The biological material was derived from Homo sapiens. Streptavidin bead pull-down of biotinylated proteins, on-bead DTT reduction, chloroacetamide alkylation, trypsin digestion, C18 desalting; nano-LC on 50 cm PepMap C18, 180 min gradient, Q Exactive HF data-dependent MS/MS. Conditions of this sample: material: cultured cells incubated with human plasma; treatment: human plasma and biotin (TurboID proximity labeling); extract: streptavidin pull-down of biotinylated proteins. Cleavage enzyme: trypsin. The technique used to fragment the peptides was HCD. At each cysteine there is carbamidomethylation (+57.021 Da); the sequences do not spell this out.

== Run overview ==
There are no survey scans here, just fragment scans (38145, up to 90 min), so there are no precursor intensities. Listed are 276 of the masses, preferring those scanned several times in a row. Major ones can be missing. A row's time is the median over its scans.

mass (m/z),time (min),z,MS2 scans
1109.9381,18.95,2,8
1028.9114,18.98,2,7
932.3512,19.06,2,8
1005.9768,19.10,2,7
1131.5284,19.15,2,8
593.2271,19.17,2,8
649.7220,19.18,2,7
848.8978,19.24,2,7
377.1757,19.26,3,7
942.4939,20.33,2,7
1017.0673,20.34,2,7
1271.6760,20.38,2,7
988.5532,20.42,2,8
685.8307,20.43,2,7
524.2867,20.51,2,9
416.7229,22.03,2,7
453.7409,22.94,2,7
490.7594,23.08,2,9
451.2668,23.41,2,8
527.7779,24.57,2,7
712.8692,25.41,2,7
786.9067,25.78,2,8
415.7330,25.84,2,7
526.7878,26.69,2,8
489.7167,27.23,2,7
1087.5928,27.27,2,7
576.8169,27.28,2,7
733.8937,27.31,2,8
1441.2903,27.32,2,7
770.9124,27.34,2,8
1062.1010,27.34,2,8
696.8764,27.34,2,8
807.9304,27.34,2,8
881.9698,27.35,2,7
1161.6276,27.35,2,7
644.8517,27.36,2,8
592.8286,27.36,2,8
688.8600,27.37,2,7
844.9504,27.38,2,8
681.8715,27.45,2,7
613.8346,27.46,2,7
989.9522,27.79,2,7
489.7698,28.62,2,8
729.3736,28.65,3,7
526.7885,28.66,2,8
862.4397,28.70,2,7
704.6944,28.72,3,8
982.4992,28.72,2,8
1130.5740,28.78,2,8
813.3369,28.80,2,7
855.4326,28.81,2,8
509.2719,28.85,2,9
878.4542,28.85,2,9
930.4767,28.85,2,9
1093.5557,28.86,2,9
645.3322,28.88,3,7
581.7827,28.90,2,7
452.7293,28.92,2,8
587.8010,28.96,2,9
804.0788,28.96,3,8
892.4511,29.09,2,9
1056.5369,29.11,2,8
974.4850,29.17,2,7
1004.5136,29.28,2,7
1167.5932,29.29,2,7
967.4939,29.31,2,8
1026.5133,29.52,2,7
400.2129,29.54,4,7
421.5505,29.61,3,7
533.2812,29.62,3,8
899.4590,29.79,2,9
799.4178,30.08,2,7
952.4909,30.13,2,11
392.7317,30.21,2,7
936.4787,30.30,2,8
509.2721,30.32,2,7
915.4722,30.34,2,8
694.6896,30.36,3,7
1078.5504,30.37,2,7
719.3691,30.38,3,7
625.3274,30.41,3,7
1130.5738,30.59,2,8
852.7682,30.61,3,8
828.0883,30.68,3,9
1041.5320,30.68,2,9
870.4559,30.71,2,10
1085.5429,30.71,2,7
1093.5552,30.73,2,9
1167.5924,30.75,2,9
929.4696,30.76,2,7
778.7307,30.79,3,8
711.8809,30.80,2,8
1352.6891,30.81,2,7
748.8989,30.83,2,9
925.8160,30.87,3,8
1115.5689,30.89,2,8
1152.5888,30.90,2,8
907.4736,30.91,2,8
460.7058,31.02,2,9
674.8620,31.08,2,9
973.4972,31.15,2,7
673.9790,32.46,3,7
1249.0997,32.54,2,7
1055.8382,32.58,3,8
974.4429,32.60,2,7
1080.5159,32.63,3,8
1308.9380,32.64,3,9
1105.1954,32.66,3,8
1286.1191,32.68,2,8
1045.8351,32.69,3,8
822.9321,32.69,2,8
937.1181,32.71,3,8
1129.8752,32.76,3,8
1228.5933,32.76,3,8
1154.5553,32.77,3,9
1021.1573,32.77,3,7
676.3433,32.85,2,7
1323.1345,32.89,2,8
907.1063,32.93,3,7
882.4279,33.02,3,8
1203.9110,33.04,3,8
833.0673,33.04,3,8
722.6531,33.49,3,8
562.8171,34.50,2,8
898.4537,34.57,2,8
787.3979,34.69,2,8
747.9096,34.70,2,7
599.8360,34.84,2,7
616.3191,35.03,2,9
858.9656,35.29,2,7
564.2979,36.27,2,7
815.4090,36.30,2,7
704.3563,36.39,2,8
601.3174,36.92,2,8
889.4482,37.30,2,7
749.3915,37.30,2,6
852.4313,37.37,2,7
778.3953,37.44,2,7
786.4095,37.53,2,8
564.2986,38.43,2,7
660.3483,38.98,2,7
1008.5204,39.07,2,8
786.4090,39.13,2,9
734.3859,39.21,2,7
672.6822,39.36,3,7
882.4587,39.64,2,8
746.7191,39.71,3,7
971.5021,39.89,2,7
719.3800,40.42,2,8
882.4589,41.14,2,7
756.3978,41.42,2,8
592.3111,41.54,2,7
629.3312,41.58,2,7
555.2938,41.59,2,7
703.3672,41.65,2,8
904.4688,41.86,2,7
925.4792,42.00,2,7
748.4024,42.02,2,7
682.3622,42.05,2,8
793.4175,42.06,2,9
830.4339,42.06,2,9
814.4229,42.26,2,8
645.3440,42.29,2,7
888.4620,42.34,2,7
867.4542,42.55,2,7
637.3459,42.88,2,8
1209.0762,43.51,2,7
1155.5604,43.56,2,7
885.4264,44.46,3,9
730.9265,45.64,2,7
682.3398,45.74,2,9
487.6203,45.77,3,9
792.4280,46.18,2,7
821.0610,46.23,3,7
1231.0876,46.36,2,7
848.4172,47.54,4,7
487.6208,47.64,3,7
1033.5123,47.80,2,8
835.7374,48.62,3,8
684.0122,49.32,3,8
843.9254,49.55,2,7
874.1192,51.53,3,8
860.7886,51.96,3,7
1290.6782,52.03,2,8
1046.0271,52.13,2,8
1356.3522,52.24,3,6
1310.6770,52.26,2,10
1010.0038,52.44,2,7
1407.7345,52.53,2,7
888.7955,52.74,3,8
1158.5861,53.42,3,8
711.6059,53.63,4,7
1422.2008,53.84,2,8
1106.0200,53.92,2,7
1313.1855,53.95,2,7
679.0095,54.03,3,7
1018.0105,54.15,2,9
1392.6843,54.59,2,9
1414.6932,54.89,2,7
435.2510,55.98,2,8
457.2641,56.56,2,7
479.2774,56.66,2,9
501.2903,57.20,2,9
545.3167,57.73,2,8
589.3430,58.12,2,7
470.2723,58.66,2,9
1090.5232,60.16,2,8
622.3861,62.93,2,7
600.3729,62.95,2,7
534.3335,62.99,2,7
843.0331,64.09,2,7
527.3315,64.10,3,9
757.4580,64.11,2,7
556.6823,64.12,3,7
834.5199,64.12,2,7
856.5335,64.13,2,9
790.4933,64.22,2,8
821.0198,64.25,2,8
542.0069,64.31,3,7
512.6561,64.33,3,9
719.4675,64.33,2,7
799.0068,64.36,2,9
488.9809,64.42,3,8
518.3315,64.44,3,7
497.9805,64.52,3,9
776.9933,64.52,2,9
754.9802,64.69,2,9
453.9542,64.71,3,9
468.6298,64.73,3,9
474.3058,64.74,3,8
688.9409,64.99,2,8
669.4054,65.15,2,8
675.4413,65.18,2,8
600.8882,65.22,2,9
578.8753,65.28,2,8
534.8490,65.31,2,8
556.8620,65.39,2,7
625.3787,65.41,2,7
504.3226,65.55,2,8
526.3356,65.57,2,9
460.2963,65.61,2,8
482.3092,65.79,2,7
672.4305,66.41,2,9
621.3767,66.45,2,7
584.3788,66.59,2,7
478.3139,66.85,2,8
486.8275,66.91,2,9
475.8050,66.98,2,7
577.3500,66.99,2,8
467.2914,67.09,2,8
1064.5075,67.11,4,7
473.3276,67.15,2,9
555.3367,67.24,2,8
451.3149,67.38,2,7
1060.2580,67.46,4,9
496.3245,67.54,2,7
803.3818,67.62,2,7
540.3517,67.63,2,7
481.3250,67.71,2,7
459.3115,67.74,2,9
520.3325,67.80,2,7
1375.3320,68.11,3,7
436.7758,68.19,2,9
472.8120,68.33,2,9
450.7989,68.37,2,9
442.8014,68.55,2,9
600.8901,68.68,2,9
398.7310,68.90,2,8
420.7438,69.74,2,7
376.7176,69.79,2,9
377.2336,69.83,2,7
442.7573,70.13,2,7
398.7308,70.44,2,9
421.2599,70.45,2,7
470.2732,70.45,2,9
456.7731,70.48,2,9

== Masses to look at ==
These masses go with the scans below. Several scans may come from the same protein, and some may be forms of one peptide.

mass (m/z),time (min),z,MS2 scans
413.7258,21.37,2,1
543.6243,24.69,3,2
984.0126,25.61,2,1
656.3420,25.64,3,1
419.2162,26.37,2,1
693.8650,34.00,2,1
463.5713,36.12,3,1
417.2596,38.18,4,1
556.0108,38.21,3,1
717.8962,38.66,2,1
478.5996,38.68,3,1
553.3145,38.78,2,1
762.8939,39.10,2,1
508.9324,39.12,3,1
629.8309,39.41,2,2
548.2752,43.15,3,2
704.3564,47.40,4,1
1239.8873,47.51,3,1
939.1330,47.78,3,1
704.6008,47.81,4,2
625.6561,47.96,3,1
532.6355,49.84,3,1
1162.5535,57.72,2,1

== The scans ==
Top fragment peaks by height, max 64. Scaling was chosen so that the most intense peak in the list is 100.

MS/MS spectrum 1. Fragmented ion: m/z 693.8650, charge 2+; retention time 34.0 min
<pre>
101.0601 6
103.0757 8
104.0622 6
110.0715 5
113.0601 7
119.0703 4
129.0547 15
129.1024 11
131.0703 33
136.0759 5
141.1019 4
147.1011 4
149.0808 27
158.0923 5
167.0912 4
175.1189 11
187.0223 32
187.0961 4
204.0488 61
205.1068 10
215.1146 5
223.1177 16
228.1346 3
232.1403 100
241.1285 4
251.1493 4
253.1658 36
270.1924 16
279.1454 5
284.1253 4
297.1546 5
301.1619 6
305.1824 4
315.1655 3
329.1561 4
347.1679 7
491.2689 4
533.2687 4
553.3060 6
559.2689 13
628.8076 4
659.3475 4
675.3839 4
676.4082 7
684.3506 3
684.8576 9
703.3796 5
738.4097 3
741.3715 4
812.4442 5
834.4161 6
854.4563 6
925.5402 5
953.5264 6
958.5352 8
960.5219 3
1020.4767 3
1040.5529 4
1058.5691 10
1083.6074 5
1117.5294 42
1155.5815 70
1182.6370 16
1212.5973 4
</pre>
Match: LRPGEMGIVSN(deam)GR
Chance of being right: 0.99
Also possible: none close
Protein: UDP-glucose:glycoprotein glucosyltransferase 2 (UGGT2, Q9NYU1)
What each peak is: y1 (175.1189); y2 (232.1403); y3 (347.1679); y5 (533.2687); y7 (703.3796); y8 (834.4161); y10 (1020.4767); y11 (1117.5294); y11(2+) (559.2689); b2 (270.1924); b5 (553.3060); b6 (684.3506); b7 (741.3715); b8 (854.4563); b9 (953.5264); b10 (1040.5529); b11 (1155.5815); b12 (1212.5973); y1-17 (158.0923); y2-17 (215.1146); y3-18 (329.1561); y6-17(2+) (315.1655); y12-17(2+) (628.8076); b2-17 (253.1658); p-18(2+) (684.8576); PGE internal (284.1253)

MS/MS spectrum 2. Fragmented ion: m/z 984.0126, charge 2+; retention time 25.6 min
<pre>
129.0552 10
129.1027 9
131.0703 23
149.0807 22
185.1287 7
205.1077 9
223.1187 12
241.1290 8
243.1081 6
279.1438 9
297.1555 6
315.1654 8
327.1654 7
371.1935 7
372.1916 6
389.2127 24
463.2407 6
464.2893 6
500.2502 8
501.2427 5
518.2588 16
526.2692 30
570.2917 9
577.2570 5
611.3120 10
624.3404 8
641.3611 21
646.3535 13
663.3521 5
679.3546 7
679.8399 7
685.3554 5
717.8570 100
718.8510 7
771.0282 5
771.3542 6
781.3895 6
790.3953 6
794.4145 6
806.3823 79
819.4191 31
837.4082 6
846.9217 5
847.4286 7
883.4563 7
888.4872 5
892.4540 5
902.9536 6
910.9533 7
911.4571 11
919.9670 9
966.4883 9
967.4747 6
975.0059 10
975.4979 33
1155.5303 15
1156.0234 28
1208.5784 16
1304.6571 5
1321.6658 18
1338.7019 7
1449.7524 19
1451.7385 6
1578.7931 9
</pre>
Match: IAVNQHMREEIKENQK
Chance of being right: 0.99
Also possible: none close
Protein: UDP-glucose:glycoprotein glucosyltransferase 2 (UGGT2, Q9NYU1)
What each peak is: y3 (389.2127); y4 (518.2588); y5 (646.3535); y7 (888.4872); y10 (1304.6571); b2 (185.1287); b6 (663.3521); b10 (1208.5784); b11 (1321.6658); b12 (1449.7524); b13 (1578.7931); b14(2+) (846.9217); b15(2+) (910.9533); y1-18 (129.1027); y3-17 (372.1916); y4-18 (500.2502); b13-17(2+) (781.3895); p-18(2+) (975.0059); p-17(2+) (975.4979); b14(2+) 13C (847.4286); b15(2+) 13C (911.4571)

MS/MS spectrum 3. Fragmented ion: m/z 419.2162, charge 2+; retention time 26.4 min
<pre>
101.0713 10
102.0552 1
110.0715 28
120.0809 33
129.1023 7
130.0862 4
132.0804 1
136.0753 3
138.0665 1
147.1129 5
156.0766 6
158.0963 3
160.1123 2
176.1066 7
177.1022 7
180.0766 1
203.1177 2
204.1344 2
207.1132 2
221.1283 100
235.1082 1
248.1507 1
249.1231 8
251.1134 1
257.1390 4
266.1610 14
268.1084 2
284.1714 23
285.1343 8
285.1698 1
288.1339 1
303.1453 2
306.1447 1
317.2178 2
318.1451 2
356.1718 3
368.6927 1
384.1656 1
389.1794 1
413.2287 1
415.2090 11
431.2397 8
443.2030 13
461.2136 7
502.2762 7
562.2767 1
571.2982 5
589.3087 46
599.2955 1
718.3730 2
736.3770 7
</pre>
Match: TFSAFHK
Chance of being right: 0.99
Also possible: none close
Protein: UDP-glucose:glycoprotein glucosyltransferase 2 (UGGT2, Q9NYU1)
What each peak is: y1 (147.1129); y2 (284.1714); y3 (431.2397); y4 (502.2762); y5 (589.3087); y6 (736.3770); y6(2+) (368.6927); b2 (249.1231); y1-18 (129.1023); y1-17 (130.0862); y2-18 (266.1610); y3-18 (413.2287); y5-18 (571.2982); y6-18 (718.3730); b3-18 (318.1451); b4-18 (389.1794); a2 (221.1283); FS-28 internal (207.1132); FS internal (235.1082); FH-28 internal (257.1390); FH internal (285.1343); FSA-18 internal (288.1339); FSA internal (306.1447); AFH internal (356.1718); SAFH internal (443.2030); Imm-H (110.0715); Imm-F (120.0809)

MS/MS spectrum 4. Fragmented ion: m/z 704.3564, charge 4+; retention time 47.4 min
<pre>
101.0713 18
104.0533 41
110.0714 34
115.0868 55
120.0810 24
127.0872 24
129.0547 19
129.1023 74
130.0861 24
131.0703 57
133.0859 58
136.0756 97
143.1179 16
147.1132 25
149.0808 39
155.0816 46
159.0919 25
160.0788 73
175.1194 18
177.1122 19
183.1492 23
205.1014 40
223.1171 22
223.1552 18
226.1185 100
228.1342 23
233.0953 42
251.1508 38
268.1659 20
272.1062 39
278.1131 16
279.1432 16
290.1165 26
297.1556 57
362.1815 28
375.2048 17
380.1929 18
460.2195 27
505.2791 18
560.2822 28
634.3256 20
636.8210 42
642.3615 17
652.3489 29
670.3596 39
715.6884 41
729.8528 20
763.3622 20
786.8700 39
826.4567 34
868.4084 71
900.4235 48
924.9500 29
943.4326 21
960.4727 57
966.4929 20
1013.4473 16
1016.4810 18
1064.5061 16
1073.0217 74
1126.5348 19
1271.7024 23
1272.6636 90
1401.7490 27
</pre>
Match: MTGLGPLPQALYNGEPFKHEEMNIK
Chance of being right: 0.99
Also possible: none close
Protein: UDP-glucose:glycoprotein glucosyltransferase 2 (UGGT2, Q9NYU1)
What each peak is: y1 (147.1132); y4 (505.2791); y5 (634.3256); y6 (763.3622); y7 (900.4235); y10 (1272.6636); y10(2+) (636.8210); y12(2+) (729.8528); y13(2+) (786.8700); y14(2+) (868.4084); y15(2+) (924.9500); y16(2+) (960.4727); y18(2+) (1073.0217); y18(3+) (715.6884); b2 (233.0953); b3 (290.1165); b5 (460.2195); b7 (670.3596); b10 (966.4929); y1-18 (129.1023); y1-17 (130.0861); y18-17(2+) (1064.5061); b3-18 (272.1062); b7-18 (652.3489); a2 (205.1014); a7 (642.3615); GP-28 internal (127.0872); GP internal (155.0816); PQ internal (226.1185); NI internal (228.1342); LGP internal (268.1659); YN internal (278.1131); PQA internal (297.1556); Imm-Q (101.0713); Imm-M (104.0533); Imm-H (110.0714); Imm-F (120.0810); Imm-Y (136.0756)

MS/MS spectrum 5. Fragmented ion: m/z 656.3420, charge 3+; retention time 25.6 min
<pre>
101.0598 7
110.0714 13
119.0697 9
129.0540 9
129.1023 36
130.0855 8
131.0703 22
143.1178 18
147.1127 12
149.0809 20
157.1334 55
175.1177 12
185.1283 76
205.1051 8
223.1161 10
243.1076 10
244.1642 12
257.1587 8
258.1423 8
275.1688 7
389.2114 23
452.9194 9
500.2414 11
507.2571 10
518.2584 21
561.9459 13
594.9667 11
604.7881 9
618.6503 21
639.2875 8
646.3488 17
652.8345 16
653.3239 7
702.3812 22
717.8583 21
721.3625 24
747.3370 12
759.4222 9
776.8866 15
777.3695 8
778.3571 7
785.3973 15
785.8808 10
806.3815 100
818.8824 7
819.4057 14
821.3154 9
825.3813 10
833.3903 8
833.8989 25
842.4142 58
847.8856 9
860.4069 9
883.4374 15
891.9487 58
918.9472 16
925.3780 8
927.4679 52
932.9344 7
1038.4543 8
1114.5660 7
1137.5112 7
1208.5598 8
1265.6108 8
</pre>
Same neutral mass as scan 2, at another charge and at about the same time. The peaks in common include that scan's b2, y3, y4 and y5.
Match: IAVNQHMREEIKENQK
Chance of being right: 0.99
Also possible: none close
Protein: UDP-glucose:glycoprotein glucosyltransferase 2 (UGGT2, Q9NYU1)
What each peak is: y1 (147.1127); y2 (275.1688); y3 (389.2114); y4 (518.2584); y5 (646.3488); y6 (759.4222); y10(2+) (652.8345); y11(2+) (721.3625); y12(2+) (785.3973); y13(2+) (842.4142); y13(3+) (561.9459); y14(2+) (891.9487); y14(3+) (594.9667); y15(2+) (927.4679); y15(3+) (618.6503); b2 (185.1283); b10(2+) (604.7881); y1-18 (129.1023); y1-17 (130.0855); y2-18 (257.1587); y2-17 (258.1423); y4-18 (500.2414); y12-17(2+) (776.8866); y13-17(2+) (833.8989); y14-17(2+) (883.4374); y15-17(2+) (918.9472); b7-17 (777.3695); a2 (157.1334); NQ internal (243.1076); Imm-H (110.0714)

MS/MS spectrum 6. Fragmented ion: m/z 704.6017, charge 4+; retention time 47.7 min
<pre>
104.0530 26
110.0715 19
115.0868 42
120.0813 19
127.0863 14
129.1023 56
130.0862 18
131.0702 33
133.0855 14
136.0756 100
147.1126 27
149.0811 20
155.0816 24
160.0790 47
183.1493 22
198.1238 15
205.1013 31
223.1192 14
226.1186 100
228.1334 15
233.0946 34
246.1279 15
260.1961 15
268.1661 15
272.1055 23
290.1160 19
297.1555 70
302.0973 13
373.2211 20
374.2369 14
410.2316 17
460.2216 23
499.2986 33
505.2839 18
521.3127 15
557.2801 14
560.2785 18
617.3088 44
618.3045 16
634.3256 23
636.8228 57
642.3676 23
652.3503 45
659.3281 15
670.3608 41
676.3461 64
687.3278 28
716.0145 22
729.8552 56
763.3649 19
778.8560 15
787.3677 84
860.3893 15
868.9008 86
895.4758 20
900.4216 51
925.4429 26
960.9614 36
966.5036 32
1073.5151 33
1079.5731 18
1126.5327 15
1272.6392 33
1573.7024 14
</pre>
Compared with scan 4, this peptide measures about 0.98 Da heavier. Shared peaks include that scan's y1, y4, y5, y6, y7, y10, y10(2+) and y12(2+). Moved by the same mass, divided by the ion's charge: that scan's y13(2+) to 787.3677, y14(2+) to 868.9008, y15(2+) to 925.4429, y16(2+) to 960.9614, y18(2+) to 1073.5151.
Match: MTGLGPLPQALYN(deam)GEPFKHEEMNIK
Chance of being right: 0.99
Also possible: none close
Protein: UDP-glucose:glycoprotein glucosyltransferase 2 (UGGT2, Q9NYU1)
What each peak is: y1 (147.1126); y2 (260.1961); y3 (374.2369); y4 (505.2839); y5 (634.3256); y6 (763.3649); y7 (900.4216); y10 (1272.6392); y10(2+) (636.8228); y12(2+) (729.8552); y13(2+) (787.3677); y14(2+) (868.9008); y15(2+) (925.4429); y16(2+) (960.9614); y18(2+) (1073.5151); y18(3+) (716.0145); b2 (233.0946); b3 (290.1160); b5 (460.2216); b6 (557.2801); b7 (670.3608); b9 (895.4758); b10 (966.5036); y1-18 (129.1023); y1-17 (130.0862); y13-17(2+) (778.8560); y14-17(2+) (860.3893); b3-18 (272.1055); b7-18 (652.3503); a2 (205.1013); a7 (642.3676); GP-28 internal (127.0863); GP internal (155.0816); PQ-28 internal (198.1238); PQ internal (226.1186); NI internal (228.1334); LGP internal (268.1661); PQA internal (297.1555); N(deam)GE internal (302.0973); PFK internal (373.2211); Imm-M (104.0530); Imm-H (110.0715); Imm-F (120.0813); Imm-Y (136.0756)

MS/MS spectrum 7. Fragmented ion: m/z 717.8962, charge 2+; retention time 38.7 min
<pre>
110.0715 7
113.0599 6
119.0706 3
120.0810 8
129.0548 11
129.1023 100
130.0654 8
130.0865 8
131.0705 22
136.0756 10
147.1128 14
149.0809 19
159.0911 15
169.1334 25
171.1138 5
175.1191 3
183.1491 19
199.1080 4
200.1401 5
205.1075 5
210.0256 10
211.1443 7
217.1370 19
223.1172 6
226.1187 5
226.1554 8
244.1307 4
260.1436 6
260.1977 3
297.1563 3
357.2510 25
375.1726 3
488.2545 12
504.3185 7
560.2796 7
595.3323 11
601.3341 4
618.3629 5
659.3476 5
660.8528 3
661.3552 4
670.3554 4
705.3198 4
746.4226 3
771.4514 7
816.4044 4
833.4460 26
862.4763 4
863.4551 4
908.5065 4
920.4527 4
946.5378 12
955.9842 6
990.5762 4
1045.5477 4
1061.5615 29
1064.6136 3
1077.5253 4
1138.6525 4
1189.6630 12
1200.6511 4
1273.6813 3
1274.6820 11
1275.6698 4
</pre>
Match: LMKDISQNFPIK selected as M+1
Chance of being right: 0.99
Also possible: none close
Protein: UDP-glucose:glycoprotein glucosyltransferase 2 (UGGT2, Q9NYU1)
What each peak is: y1 (147.1128); y2 (260.1977); y3 (357.2510); y4 (504.3185); y5 (618.3629); y6 (746.4226); y7 (833.4460); y8 (946.5378); y9 (1061.5615); y10 (1189.6630); y10(2+) (595.3323); y11(2+) (660.8528); b4 (488.2545); b5 (601.3341); y1-18 (129.1023); y1-17 (130.0865); b6-18 (670.3554); a2 (217.1370); MKD internal (375.1726); Imm-F (120.0810); y11(2+) 13C (661.3552)

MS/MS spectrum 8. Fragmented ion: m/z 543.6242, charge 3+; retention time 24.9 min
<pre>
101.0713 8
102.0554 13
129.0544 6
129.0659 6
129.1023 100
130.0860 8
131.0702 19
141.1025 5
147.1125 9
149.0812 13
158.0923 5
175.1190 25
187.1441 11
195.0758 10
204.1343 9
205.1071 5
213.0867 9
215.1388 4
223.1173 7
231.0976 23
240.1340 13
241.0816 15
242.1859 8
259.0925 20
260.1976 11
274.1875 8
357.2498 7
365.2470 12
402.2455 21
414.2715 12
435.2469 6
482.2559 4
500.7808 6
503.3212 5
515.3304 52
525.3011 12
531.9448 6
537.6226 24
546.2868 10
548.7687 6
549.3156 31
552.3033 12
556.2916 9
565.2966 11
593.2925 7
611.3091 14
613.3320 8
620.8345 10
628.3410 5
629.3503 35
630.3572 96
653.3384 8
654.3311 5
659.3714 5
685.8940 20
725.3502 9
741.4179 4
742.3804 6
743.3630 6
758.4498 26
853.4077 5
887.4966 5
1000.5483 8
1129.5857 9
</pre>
Match: EEIKENQKDLQVR
Chance of being right: 0.99
Also possible: none close
Protein: UDP-glucose:glycoprotein glucosyltransferase 2 (UGGT2, Q9NYU1)
What each peak is: y1 (175.1190); y2 (274.1875); y3 (402.2455); y4 (515.3304); y5 (630.3572); y6 (758.4498); y8 (1000.5483); y8(2+) (500.7808); y9 (1129.5857); y9(2+) (565.2966); y10(2+) (629.3503); y11(2+) (685.8940); b2 (259.0925); b6 (743.3630); y1-17 (158.0923); y5-17 (613.3320); y6-17 (741.4179); y7-17(2+) (435.2469); y9-18(2+) (556.2916); y10-17(2+) (620.8345); b2-18 (241.0816); b4-18 (482.2559); b5-18 (611.3091); b6-18 (725.3502); b7-18 (853.4077); b9-18(2+) (548.7687); a1 (102.0554); a2 (231.0976); p-18(3+) (537.6226); IK internal (242.1859); Imm-Q (101.0713)

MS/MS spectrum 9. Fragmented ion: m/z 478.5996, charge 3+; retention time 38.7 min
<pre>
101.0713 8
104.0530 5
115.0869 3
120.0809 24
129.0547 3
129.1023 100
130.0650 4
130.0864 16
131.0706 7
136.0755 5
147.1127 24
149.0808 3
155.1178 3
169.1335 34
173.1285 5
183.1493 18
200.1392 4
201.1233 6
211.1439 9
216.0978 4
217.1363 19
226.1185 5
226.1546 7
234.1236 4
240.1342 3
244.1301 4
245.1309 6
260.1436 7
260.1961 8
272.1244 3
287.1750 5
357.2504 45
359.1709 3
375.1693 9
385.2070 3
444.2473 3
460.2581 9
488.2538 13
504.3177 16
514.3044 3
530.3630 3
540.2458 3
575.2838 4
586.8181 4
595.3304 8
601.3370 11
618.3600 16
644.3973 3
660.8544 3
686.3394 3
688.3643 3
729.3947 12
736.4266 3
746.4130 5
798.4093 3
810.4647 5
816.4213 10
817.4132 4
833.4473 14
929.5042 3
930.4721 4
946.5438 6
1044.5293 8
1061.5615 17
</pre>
Match: LMKDISQNFPIK
Chance of being right: 0.99
Also possible: none close
Protein: UDP-glucose:glycoprotein glucosyltransferase 2 (UGGT2, Q9NYU1)
What each peak is: y1 (147.1127); y2 (260.1961); y3 (357.2504); y4 (504.3177); y5 (618.3600); y6 (746.4130); y7 (833.4473); y8 (946.5438); y9 (1061.5615); y10(2+) (595.3304); y11(2+) (660.8544); b2 (245.1309); b4 (488.2538); b5 (601.3370); b6 (688.3643); b7 (816.4213); b8 (930.4721); y1-18 (129.1023); y1-17 (130.0864); y6-17 (729.3947); y8-17 (929.5042); y9-17 (1044.5293); y10-17(2+) (586.8181); b7-18 (798.4093); a2 (217.1363); a4 (460.2581); IS-28 internal (173.1285); PI-28 internal (183.1493); IS internal (201.1233); PI internal (211.1439); SQ internal (216.0978); KD internal (244.1301); MK internal (260.1436); NFP internal (359.1709); MKD internal (375.1693); KDIS internal (444.2473); Imm-Q (101.0713); Imm-M (104.0530); Imm-F (120.0809)

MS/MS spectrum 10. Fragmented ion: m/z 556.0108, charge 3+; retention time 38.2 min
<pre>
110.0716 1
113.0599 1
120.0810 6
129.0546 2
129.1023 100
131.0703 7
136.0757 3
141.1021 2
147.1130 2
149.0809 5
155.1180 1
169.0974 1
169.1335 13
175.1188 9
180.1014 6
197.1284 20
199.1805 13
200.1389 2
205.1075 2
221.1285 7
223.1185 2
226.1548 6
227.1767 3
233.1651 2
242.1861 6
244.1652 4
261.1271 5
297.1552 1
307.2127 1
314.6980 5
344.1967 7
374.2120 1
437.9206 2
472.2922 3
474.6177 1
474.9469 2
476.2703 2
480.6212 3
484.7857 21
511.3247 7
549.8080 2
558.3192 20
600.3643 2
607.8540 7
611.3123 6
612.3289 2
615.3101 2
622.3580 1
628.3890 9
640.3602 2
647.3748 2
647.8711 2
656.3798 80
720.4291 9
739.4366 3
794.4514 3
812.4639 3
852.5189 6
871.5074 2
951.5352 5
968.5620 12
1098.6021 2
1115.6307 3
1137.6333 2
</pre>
Match: LLKPVFPGSVPSIRR
Chance of being right: 0.99
Also possible: none close
Protein: UDP-glucose:glycoprotein glucosyltransferase 2 (UGGT2, Q9NYU1)
What each peak is: y1 (175.1188); y5 (628.3890); y5(2+) (314.6980); y8 (871.5074); y9 (968.5620); y9(2+) (484.7857); y10 (1115.6307); y10(2+) (558.3192); y11(2+) (607.8540); y12(2+) (656.3798); y12(3+) (437.9206); y13(2+) (720.4291); y13(3+) (480.6212); b2 (227.1767); y9-17 (951.5352); y9-17(2+) (476.2703); y10-17 (1098.6021); y10-17(2+) (549.8080); y12-18(2+) (647.3748); y12-17(2+) (647.8711); b3-18(2+) (169.1335); a2 (199.1805); PV internal (197.1284); KP internal (226.1548); LK internal (242.1861); PVF internal (344.1967); KPVF internal (472.2922); Imm-F (120.0810)
Probable second peptide in the scan: IM(ox)LVEPPVAK (2+), giving y1 (147.1130); b2 (261.1271); b3 (374.2120); y5 (511.3247); y7 (739.4366); y8 (852.5189)

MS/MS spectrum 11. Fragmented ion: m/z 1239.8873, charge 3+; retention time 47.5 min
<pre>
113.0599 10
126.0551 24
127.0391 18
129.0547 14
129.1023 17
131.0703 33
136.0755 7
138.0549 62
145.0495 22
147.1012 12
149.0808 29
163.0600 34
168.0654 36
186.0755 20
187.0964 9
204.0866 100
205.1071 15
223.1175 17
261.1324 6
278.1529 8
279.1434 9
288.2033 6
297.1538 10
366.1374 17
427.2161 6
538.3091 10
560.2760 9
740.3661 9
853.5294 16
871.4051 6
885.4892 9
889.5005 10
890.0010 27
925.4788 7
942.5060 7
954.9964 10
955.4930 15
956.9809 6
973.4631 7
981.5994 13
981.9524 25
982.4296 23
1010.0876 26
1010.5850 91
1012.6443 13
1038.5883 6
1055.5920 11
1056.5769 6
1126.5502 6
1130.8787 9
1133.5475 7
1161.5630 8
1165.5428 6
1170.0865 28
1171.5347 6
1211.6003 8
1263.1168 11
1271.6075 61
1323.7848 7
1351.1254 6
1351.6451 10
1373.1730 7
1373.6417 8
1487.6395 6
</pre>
Match: IKGIVENMGINANN(HexNAc2Hex6)MSDFIMK
Chance of being right: 0.90
Also possible: none close
Protein: UDP-glucose:glycoprotein glucosyltransferase 2 (UGGT2, Q9NYU1)
What each peak is: y2 (278.1529); y4 (538.3091); y6 (740.3661); y7 (871.4051); b8 (885.4892); b9 (942.5060); b10 (1055.5920); y1-18 (129.1023); b9-17 (925.4788); ox HexNAc fragment (138.0549); ox HexNAc-2H2O (168.0654); ox HexNAc-H2O (186.0755); ox HexNAc (204.0866); ox HexHexNAc (366.1374); Y0(2+) (1170.0865); Y1(2+) (1271.6075); Y2(2+) (1373.1730)

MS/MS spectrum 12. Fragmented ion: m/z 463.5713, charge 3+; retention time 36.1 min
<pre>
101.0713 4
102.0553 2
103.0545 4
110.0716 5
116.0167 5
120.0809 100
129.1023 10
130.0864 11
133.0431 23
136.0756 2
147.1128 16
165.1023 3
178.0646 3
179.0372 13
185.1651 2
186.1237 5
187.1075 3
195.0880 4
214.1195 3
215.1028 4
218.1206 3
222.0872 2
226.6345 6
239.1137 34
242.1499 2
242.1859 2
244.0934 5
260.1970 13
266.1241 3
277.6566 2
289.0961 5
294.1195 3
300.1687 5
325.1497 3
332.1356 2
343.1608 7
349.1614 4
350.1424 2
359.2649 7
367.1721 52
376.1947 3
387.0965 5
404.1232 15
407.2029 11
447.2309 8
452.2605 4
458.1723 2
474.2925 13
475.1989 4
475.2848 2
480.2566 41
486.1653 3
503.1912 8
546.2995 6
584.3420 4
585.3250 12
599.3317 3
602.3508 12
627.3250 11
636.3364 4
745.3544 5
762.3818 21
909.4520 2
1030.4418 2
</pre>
Match: THQLFCQDVLK
Chance of being right: 0.99
Also possible: none close
Protein: UDP-glucose:glycoprotein glucosyltransferase 2 (UGGT2, Q9NYU1)
What each peak is: y1 (147.1128); y2 (260.1970); y3 (359.2649); y4 (474.2925); y5 (602.3508); y6 (762.3818); y7 (909.4520); b2 (239.1137); b3 (367.1721); b4 (480.2566); b5 (627.3250); b8 (1030.4418); y1-18 (129.1023); y1-17 (130.0864); y2-18 (242.1859); y5-18 (584.3420); y5-17 (585.3250); y6-17 (745.3544); b3-18 (349.1614); b3-17 (350.1424); a4 (452.2605); a5 (599.3317); DV-28 internal (187.1075); DV internal (215.1028); QL internal (242.1499); QD internal (244.0934); HQ internal (266.1241); CQ internal (289.0961); QDV internal (343.1608); CQD internal (404.1232); CQDV internal (503.1912); Imm-Q (101.0713); Imm-H (110.0716); Imm-F (120.0809); Imm-C(cam) (133.0431)

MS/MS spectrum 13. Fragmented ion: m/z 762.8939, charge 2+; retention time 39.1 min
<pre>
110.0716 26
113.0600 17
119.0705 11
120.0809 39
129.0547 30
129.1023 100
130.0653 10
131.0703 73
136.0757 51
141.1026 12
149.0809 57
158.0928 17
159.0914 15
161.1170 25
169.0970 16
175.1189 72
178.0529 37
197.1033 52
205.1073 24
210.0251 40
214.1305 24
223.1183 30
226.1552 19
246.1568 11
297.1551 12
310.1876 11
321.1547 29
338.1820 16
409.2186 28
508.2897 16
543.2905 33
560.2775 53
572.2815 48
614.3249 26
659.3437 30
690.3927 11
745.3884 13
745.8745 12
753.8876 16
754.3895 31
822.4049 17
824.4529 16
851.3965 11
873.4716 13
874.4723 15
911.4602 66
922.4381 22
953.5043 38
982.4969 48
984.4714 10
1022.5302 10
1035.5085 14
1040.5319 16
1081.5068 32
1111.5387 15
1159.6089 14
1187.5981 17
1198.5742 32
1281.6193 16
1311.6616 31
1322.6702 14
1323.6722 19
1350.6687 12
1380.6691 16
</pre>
Match: GRLSEAPLESFYR
Chance of being right: 0.99
Also possible: none close
Protein: UDP-glucose:glycoprotein glucosyltransferase 2 (UGGT2, Q9NYU1)
What each peak is: y1 (175.1189); y2 (338.1820); y4 (572.2815); y7 (911.4602); y8 (982.4969); y9 (1111.5387); y10 (1198.5742); y11 (1311.6616); b2 (214.1305); b5 (543.2905); b6 (614.3249); b9 (953.5043); b10 (1040.5319); b11 (1187.5981); b12 (1350.6687); y1-17 (158.0928); y2-17 (321.1547); b2-17 (197.1033); b3-17 (310.1876); b10-18 (1022.5302); a11 (1159.6089); a12 (1322.6702); p-18(2+) (753.8876); AP-28 internal (141.1026); AP internal (169.0970); Imm-F (120.0809); Imm-Y (136.0757); a12 13C (1323.6722)

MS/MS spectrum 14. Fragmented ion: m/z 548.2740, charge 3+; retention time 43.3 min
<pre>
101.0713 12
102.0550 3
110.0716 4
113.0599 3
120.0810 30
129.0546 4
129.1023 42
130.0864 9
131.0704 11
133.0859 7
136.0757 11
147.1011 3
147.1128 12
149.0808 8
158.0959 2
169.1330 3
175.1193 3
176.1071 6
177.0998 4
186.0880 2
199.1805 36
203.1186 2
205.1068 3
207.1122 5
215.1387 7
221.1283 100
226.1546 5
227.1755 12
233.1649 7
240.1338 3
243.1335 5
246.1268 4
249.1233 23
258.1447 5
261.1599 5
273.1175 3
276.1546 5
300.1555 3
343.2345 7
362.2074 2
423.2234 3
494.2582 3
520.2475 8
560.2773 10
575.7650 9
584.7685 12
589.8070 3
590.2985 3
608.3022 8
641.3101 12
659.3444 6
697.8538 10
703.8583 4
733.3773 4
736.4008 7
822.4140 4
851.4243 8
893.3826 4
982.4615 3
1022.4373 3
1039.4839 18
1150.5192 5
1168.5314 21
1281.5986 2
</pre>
Match: TFLIEGMDKNAFEK
Chance of being right: 0.99
Also possible: none close
Protein: UDP-glucose:glycoprotein glucosyltransferase 2 (UGGT2, Q9NYU1)
What each peak is: y1 (147.1128); y2 (276.1546); y3 (423.2234); y4 (494.2582); y5 (608.3022); y6 (736.4008); y7 (851.4243); y8 (982.4615); y9 (1039.4839); y9(2+) (520.2475); y10 (1168.5314); y10(2+) (584.7685); y11 (1281.5986); y11(2+) (641.3101); y12(2+) (697.8538); b2 (249.1233); b3 (362.2074); y1-18 (129.1023); y1-17 (130.0864); y2-18 (258.1447); y5-18 (590.2985); y10-18 (1150.5192); y10-18(2+) (575.7650); a2 (221.1283); NA internal (186.0880); LI-28 internal (199.1805); IE-28 internal (215.1387); LI internal (227.1755); FL-28 internal (233.1649); IE internal (243.1335); FL internal (261.1599); IEG internal (300.1555); Imm-E (102.0550); Imm-F (120.0810)

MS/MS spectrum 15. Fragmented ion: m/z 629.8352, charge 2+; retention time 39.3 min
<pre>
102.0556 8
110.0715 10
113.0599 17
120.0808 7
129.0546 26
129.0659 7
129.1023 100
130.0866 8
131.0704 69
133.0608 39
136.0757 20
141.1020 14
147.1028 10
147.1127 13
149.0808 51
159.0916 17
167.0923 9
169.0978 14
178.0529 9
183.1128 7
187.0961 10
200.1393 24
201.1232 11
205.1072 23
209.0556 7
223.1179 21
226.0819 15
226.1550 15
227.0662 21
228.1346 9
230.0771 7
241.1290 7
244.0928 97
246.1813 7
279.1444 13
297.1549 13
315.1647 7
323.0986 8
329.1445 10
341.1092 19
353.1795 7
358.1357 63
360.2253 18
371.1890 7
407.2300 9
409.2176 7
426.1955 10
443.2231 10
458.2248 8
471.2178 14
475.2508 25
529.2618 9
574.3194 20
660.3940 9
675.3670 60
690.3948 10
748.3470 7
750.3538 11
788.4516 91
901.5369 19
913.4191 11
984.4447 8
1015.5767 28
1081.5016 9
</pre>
Match: DQNILTVDNVK
Chance of being right: 0.99
Also possible: none close
Protein: UDP-glucose:glycoprotein glucosyltransferase 2 (UGGT2, Q9NYU1)
What each peak is: y1 (147.1127); y2 (246.1813); y3 (360.2253); y4 (475.2508); y5 (574.3194); y6 (675.3670); y7 (788.4516); y8 (901.5369); y9 (1015.5767); b2 (244.0928); b3 (358.1357); b4 (471.2178); y1-18 (129.1023); y1-17 (130.0866); y4-17 (458.2248); b2-18 (226.0819); b2-17 (227.0662); b3-17 (341.1092); a4 (443.2231); TV-18 internal (183.1128); NI-28 internal (200.1393); TV internal (201.1232); NI internal (228.1346); DN internal (230.0771); VDN internal (329.1445)

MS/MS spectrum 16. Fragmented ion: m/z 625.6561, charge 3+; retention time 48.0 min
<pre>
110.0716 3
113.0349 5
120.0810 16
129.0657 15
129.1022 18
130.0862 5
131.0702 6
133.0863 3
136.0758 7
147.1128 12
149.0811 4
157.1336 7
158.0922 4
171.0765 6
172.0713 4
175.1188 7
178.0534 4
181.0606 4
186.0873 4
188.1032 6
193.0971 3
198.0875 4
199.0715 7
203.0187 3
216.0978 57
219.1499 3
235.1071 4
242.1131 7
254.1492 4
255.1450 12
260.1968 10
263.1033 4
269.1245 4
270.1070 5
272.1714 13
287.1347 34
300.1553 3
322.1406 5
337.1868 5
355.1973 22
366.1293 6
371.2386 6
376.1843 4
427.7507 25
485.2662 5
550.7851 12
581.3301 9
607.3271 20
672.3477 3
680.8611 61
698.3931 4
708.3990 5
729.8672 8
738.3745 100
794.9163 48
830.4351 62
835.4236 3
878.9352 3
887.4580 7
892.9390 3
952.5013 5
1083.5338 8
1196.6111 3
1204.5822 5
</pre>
Match: TNAIDFLMDRNNVVPR
Chance of being right: 0.99
Also possible: none close
Protein: UDP-glucose:glycoprotein glucosyltransferase 2 (UGGT2, Q9NYU1)
What each peak is: y1 (175.1188); y2 (272.1714); y3 (371.2386); y6 (698.3931); y7(2+) (427.7507); y8(2+) (485.2662); y9(2+) (550.7851); y10(2+) (607.3271); y11(2+) (680.8611); y12(2+) (738.3745); y13(2+) (794.9163); y14(2+) (830.4351); y15(2+) (887.4580); b2 (216.0978); b3 (287.1347); y1-17 (158.0922); y2-17 (255.1450); y8-17 (952.5013); y9-17 (1083.5338); y10-17 (1196.6111); y11-17(2+) (672.3477); y12-17(2+) (729.8672); y15-17(2+) (878.9352); b2-18 (198.0875); b2-17 (199.0715); b3-18 (269.1245); b3-17 (270.1070); a2 (188.1032); NA internal (186.0873); DF-28 internal (235.1071); DF internal (263.1033); AID internal (300.1553); IDF internal (376.1843); Imm-F (120.0810)

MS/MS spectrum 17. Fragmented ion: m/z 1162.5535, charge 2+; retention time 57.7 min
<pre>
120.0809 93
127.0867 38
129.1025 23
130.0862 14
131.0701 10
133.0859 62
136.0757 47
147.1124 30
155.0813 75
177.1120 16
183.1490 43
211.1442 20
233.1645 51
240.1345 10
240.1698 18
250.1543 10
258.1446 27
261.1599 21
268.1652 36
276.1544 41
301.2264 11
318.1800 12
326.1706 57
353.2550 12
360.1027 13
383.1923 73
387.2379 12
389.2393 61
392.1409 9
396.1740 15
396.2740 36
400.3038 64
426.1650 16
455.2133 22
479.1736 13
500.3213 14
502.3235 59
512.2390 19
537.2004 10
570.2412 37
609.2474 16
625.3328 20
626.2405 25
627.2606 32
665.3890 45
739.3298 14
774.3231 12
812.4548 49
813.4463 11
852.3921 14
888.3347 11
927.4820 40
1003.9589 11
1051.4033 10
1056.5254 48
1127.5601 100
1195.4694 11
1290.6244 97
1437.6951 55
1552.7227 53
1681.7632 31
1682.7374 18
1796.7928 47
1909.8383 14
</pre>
Match: FLGPLDEDFYAEDFYLLEK
Chance of being right: 0.99
Also possible: none close
Protein: UDP-glucose:glycoprotein glucosyltransferase 2 (UGGT2, Q9NYU1)
What each peak is: y1 (147.1124); y2 (276.1544); y3 (389.2393); y4 (502.3235); y5 (665.3890); y6 (812.4548); y7 (927.4820); y8 (1056.5254); y9 (1127.5601); y10 (1290.6244); y11 (1437.6951); y12 (1552.7227); y13 (1681.7632); y14 (1796.7928); y16(2+) (1003.9589); b2 (261.1599); b3 (318.1800); y1-18 (129.1025); y1-17 (130.0862); y2-18 (258.1446); b6-18 (625.3328); a2 (233.1645); GP-28 internal (127.0867); GP internal (155.0813); PL-28 internal (183.1490); PL internal (211.1442); LGP internal (268.1652); PLD internal (326.1706); DED internal (360.1027); GPLD internal (383.1923); DFY internal (426.1650); PLDE internal (455.2133); YAED internal (479.1736); PLDED internal (570.2412); Imm-F (120.0809); Imm-Y (136.0757)

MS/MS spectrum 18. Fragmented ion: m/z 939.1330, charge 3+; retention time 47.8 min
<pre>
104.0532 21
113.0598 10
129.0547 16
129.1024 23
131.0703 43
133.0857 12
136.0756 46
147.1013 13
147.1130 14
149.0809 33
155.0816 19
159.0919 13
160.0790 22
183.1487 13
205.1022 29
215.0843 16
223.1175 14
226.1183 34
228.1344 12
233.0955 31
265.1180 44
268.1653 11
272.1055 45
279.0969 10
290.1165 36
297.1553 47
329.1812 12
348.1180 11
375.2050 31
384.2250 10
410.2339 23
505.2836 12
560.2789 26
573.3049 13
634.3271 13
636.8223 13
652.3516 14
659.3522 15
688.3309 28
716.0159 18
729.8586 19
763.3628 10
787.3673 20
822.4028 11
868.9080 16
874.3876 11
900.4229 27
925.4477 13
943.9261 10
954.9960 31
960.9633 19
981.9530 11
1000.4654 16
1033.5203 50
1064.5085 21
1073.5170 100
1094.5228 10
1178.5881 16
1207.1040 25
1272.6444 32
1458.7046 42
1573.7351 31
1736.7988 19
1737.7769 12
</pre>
The same neutral mass as scan 6, at another charge and at about the same time. Shared peaks include scan 6's y10, y10(2+), y12(2+), y13(2+), y14(2+), y15(2+), y16(2+) and y18(2+).
Match: MTGLGPLPQALYN(deam)GEPFKHEEMNIK
Chance of being right: 0.99
Also possible: none close
Protein: UDP-glucose:glycoprotein glucosyltransferase 2 (UGGT2, Q9NYU1)
What each peak is: y1 (147.1130); y4 (505.2836); y5 (634.3271); y6 (763.3628); y7 (900.4229); y10 (1272.6444); y10(2+) (636.8223); y12 (1458.7046); y12(2+) (729.8586); y13 (1573.7351); y13(2+) (787.3673); y14 (1736.7988); y14(2+) (868.9080); y15(2+) (925.4477); y16(2+) (960.9633); y18(2+) (1073.5170); y20(2+) (1178.5881); y21(2+) (1207.1040); b2 (233.0955); b3 (290.1165); y1-18 (129.1024); y18-18(2+) (1064.5085); b2-18 (215.0843); b3-18 (272.1055); b7-18 (652.3516); a2 (205.1022); GP internal (155.0816); PQ internal (226.1183); NI internal (228.1344); LGP internal (268.1653); YN(deam) internal (279.0969); PQA internal (297.1553); TGLG internal (329.1812); PQALY internal (573.3049); PQALYN(deam) internal (688.3309); Imm-M (104.0532); Imm-Y (136.0756)

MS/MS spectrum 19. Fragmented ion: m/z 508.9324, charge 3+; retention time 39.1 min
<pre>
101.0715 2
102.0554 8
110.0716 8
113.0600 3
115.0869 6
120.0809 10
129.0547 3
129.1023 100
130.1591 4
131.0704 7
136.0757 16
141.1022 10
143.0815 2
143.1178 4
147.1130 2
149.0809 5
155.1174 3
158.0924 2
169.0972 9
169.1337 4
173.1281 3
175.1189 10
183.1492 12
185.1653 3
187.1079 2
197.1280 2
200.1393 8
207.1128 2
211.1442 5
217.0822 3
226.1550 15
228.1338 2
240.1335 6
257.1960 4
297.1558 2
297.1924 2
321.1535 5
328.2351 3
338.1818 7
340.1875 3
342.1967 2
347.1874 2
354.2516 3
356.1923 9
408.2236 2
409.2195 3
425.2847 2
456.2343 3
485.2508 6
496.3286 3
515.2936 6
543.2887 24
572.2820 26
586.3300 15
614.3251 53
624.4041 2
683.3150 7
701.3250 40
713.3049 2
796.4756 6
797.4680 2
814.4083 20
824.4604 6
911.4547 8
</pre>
The same neutral mass as scan 13, at another charge and at about the same time. Shared peaks include that scan's b5, b6, y1, y2, y4 and y7.
Match: GRLSEAPLESFYR
Chance of being right: 0.99
Also possible: none close
Protein: UDP-glucose:glycoprotein glucosyltransferase 2 (UGGT2, Q9NYU1)
What each peak is: y1 (175.1189); y2 (338.1818); y3 (485.2508); y4 (572.2820); y5 (701.3250); y6 (814.4083); y7 (911.4547); y7(2+) (456.2343); b5 (543.2887); b6 (614.3251); b7(2+) (356.1923); b8 (824.4604); y1-17 (158.0924); y2-17 (321.1535); y5-18 (683.3150); b7-18(2+) (347.1874); a5 (515.2936); a6 (586.3300); AP-28 internal (141.1022); AP internal (169.0972); PL-28 internal (183.1492); PL internal (211.1442); SE internal (217.0822); PLE internal (340.1875); Imm-E (102.0554); Imm-F (120.0809); Imm-Y (136.0757)

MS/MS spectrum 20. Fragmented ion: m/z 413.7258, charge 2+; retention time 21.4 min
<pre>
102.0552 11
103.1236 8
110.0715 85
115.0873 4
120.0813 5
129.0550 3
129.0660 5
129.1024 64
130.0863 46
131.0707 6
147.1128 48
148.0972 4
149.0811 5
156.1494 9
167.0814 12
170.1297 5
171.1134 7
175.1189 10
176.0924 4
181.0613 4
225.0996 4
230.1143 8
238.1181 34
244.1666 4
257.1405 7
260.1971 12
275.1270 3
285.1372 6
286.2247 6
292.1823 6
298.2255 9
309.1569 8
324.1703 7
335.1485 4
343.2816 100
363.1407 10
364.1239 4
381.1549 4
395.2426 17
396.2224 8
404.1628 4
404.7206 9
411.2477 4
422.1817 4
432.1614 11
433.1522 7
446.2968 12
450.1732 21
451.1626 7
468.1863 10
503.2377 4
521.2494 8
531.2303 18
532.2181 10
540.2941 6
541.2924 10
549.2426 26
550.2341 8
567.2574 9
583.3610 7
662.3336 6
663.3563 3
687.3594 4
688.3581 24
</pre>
Match: ENHSVIK
Chance of being right: 0.99
Also possible: none close
Protein: UDP-glucose:glycoprotein glucosyltransferase 2 (UGGT2, Q9NYU1)
What each peak is: y1 (147.1128); y2 (260.1971); y4 (446.2968); y5 (583.3610); y5(2+) (292.1823); b3 (381.1549); b4 (468.1863); b5 (567.2574); y1-18 (129.1024); y1-17 (130.0863); b3-18 (363.1407); b3-17 (364.1239); b4-18 (450.1732); b4-17 (451.1626); b5-18 (549.2426); b5-17 (550.2341); b5-18(2+) (275.1270); b6-18 (662.3336); a1 (102.0552); p-18(2+) (404.7206); HS internal (225.0996); HSV internal (324.1703); Imm-H (110.0715)

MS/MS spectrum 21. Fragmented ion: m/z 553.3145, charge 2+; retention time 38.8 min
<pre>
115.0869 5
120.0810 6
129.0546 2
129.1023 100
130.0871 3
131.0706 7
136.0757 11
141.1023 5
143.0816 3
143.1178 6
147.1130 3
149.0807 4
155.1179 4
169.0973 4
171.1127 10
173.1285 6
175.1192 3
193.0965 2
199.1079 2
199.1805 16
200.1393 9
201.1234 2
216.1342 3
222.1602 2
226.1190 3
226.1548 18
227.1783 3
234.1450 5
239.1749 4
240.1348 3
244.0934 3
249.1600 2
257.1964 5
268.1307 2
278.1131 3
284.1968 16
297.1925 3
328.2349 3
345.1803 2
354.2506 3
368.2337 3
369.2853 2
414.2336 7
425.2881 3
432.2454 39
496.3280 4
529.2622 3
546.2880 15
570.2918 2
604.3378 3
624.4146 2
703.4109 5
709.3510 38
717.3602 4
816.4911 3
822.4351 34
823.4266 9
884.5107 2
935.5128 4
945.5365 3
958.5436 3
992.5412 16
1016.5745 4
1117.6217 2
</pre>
Match: LGIIYNPTSK
Chance of being right: 0.99
Also possible: none close
Protein: UDP-glucose:glycoprotein glucosyltransferase 2 (UGGT2, Q9NYU1)
What each peak is: y1 (147.1130); y2 (234.1450); y4 (432.2454); y5 (546.2880); y6 (709.3510); y7 (822.4351); y8 (935.5128); y9 (992.5412); b2 (171.1127); b3 (284.1968); y1-18 (129.1023); y1-17 (130.0871); y2-18 (216.1342); y4-18 (414.2336); y5-17 (529.2622); a2 (143.1178); PT internal (199.1079); YN internal (278.1131); Imm-Y (136.0757)

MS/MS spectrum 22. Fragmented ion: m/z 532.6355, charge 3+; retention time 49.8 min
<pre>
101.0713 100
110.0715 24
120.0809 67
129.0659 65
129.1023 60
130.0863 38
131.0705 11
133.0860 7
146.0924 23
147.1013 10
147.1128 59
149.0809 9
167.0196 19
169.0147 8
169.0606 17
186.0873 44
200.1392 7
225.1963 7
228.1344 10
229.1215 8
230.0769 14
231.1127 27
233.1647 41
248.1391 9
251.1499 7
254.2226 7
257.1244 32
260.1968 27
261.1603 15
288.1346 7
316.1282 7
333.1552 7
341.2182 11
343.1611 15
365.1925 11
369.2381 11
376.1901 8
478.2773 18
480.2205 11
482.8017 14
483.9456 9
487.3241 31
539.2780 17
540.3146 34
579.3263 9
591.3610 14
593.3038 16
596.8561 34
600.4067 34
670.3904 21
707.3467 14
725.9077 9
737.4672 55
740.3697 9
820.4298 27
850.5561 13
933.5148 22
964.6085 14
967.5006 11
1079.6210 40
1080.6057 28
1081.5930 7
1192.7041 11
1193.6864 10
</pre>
Match: AGQFLDNLHINLLK
Chance of being right: 0.99
Also possible: none close
Protein: UDP-glucose:glycoprotein glucosyltransferase 2 (UGGT2, Q9NYU1)
What each peak is: y1 (147.1128); y2 (260.1968); y4 (487.3241); y5 (600.4067); y6 (737.4672); y6(2+) (369.2381); y7 (850.5561); y8(2+) (482.8017); y9 (1079.6210); y9(2+) (540.3146); y10 (1192.7041); y10(2+) (596.8561); y11(2+) (670.3904); b2 (129.0659); b3 (257.1244); y1-18 (129.1023); y1-17 (130.0863); y12-17(2+) (725.9077); a2 (101.0713); GQ internal (186.0873); NL-28 internal (200.1392); NL internal (228.1344); DN internal (230.0769); FL-28 internal (233.1647); LH internal (251.1499); FL internal (261.1603); GQF internal (333.1552); INL internal (341.2182); LDN internal (343.1611); NLH internal (365.1925); NLHI internal (478.2773); DNLH internal (480.2205); Imm-H (110.0715); Imm-F (120.0809)

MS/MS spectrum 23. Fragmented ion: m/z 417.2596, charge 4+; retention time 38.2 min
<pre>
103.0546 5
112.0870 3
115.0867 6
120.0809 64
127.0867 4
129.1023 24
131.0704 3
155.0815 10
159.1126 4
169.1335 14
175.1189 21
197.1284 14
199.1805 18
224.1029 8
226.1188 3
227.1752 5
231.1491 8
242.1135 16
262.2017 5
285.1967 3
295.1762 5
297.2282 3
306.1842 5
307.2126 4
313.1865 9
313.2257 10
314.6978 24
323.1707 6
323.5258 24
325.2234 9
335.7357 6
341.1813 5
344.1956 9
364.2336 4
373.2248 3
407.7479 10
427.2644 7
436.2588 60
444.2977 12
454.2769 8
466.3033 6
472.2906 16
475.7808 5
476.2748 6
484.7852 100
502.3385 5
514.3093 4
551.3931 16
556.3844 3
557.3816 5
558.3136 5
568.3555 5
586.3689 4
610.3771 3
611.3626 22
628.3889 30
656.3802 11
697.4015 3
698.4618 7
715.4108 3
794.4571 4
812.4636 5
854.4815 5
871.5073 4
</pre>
The same neutral mass as scan 10, at another charge and at about the same time. Recurring here: that scan's b2, y1, y5, y5(2+), y8, y9(2+), y10(2+) and y12(2+).
Match: LLKPVFPGSVPSIRR
Chance of being right: 0.99
Also possible: none close
Protein: UDP-glucose:glycoprotein glucosyltransferase 2 (UGGT2, Q9NYU1)
What each peak is: y1 (175.1189); y5 (628.3889); y5(2+) (314.6978); y6(2+) (364.2336); y7(2+) (407.7479); y8 (871.5073); y8(2+) (436.2588); y9(2+) (484.7852); y9(3+) (323.5258); y10(2+) (558.3136); y12(2+) (656.3802); b2 (227.1752); b5 (551.3931); b6 (698.4618); y4-17 (514.3093); y5-18 (610.3771); y5-17 (611.3626); y5-17(2+) (306.1842); y8-17 (854.4815); y9-18(2+) (475.7808); y9-17(2+) (476.2748); b3-18(2+) (169.1335); a2 (199.1805); PG-28 internal (127.0867); PG internal (155.0815); PV internal (197.1284); PGS-18 internal (224.1029); PGS internal (242.1135); KPV internal (325.2234); PGSV internal (341.1813); PVF internal (344.1956); PSIR internal (454.2769); KPVF internal (472.2906); Imm-R-17 (112.0870); Imm-F (120.0809)

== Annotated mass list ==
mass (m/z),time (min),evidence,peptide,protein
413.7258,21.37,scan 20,ENHSVIK,UGGT2
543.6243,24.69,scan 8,EEIKENQKDLQVR,UGGT2
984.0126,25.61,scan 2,IAVNQHMREEIKENQK,UGGT2
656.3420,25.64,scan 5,IAVNQHMREEIKENQK,UGGT2
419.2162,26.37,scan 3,TFSAFHK,UGGT2
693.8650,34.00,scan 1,LRPGEMGIVSN(deam)GR,UGGT2
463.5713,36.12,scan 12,THQLFCQDVLK,UGGT2
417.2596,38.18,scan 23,LLKPVFPGSVPSIRR,UGGT2
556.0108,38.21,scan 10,LLKPVFPGSVPSIRR,UGGT2
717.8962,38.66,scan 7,LMKDISQNFPIK selected as M+1,UGGT2
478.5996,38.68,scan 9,LMKDISQNFPIK,UGGT2
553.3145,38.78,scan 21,LGIIYNPTSK,UGGT2
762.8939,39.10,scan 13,GRLSEAPLESFYR,UGGT2
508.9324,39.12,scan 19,GRLSEAPLESFYR,UGGT2
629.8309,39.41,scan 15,DQNILTVDNVK,UGGT2
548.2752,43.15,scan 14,TFLIEGMDKNAFEK,UGGT2
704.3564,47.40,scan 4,MTGLGPLPQALYNGEPFKHEEMNIK,UGGT2
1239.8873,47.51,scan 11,IKGIVENMGINANN(HexNAc2Hex6)MSDFIMK,UGGT2
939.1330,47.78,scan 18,MTGLGPLPQALYN(deam)GEPFKHEEMNIK,UGGT2
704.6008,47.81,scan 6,MTGLGPLPQALYN(deam)GEPFKHEEMNIK,UGGT2
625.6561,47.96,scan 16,TNAIDFLMDRNNVVPR,UGGT2
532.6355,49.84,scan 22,AGQFLDNLHINLLK,UGGT2
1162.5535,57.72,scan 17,FLGPLDEDFYAEDFYLLEK,UGGT2

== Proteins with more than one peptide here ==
- Scans 1, 2, 3, 4, 5, 6, 7, 8, 9, 10, 11, 12, 13, 14, 15, 16, 17, 18, 19, 20, 21, 22 and 23: 17 peptides of UDP-glucose:glycoprotein glucosyltransferase 2 (UGGT2, Q9NYU1). These scans cover residues 94-107, 194-200, 331-342, 349-369, 466-480, 567-577, 612-636, 666-681, 773-782, 830-843, 855-897, 907-927, 949-955 and 1004-1016 of its 1516 residues.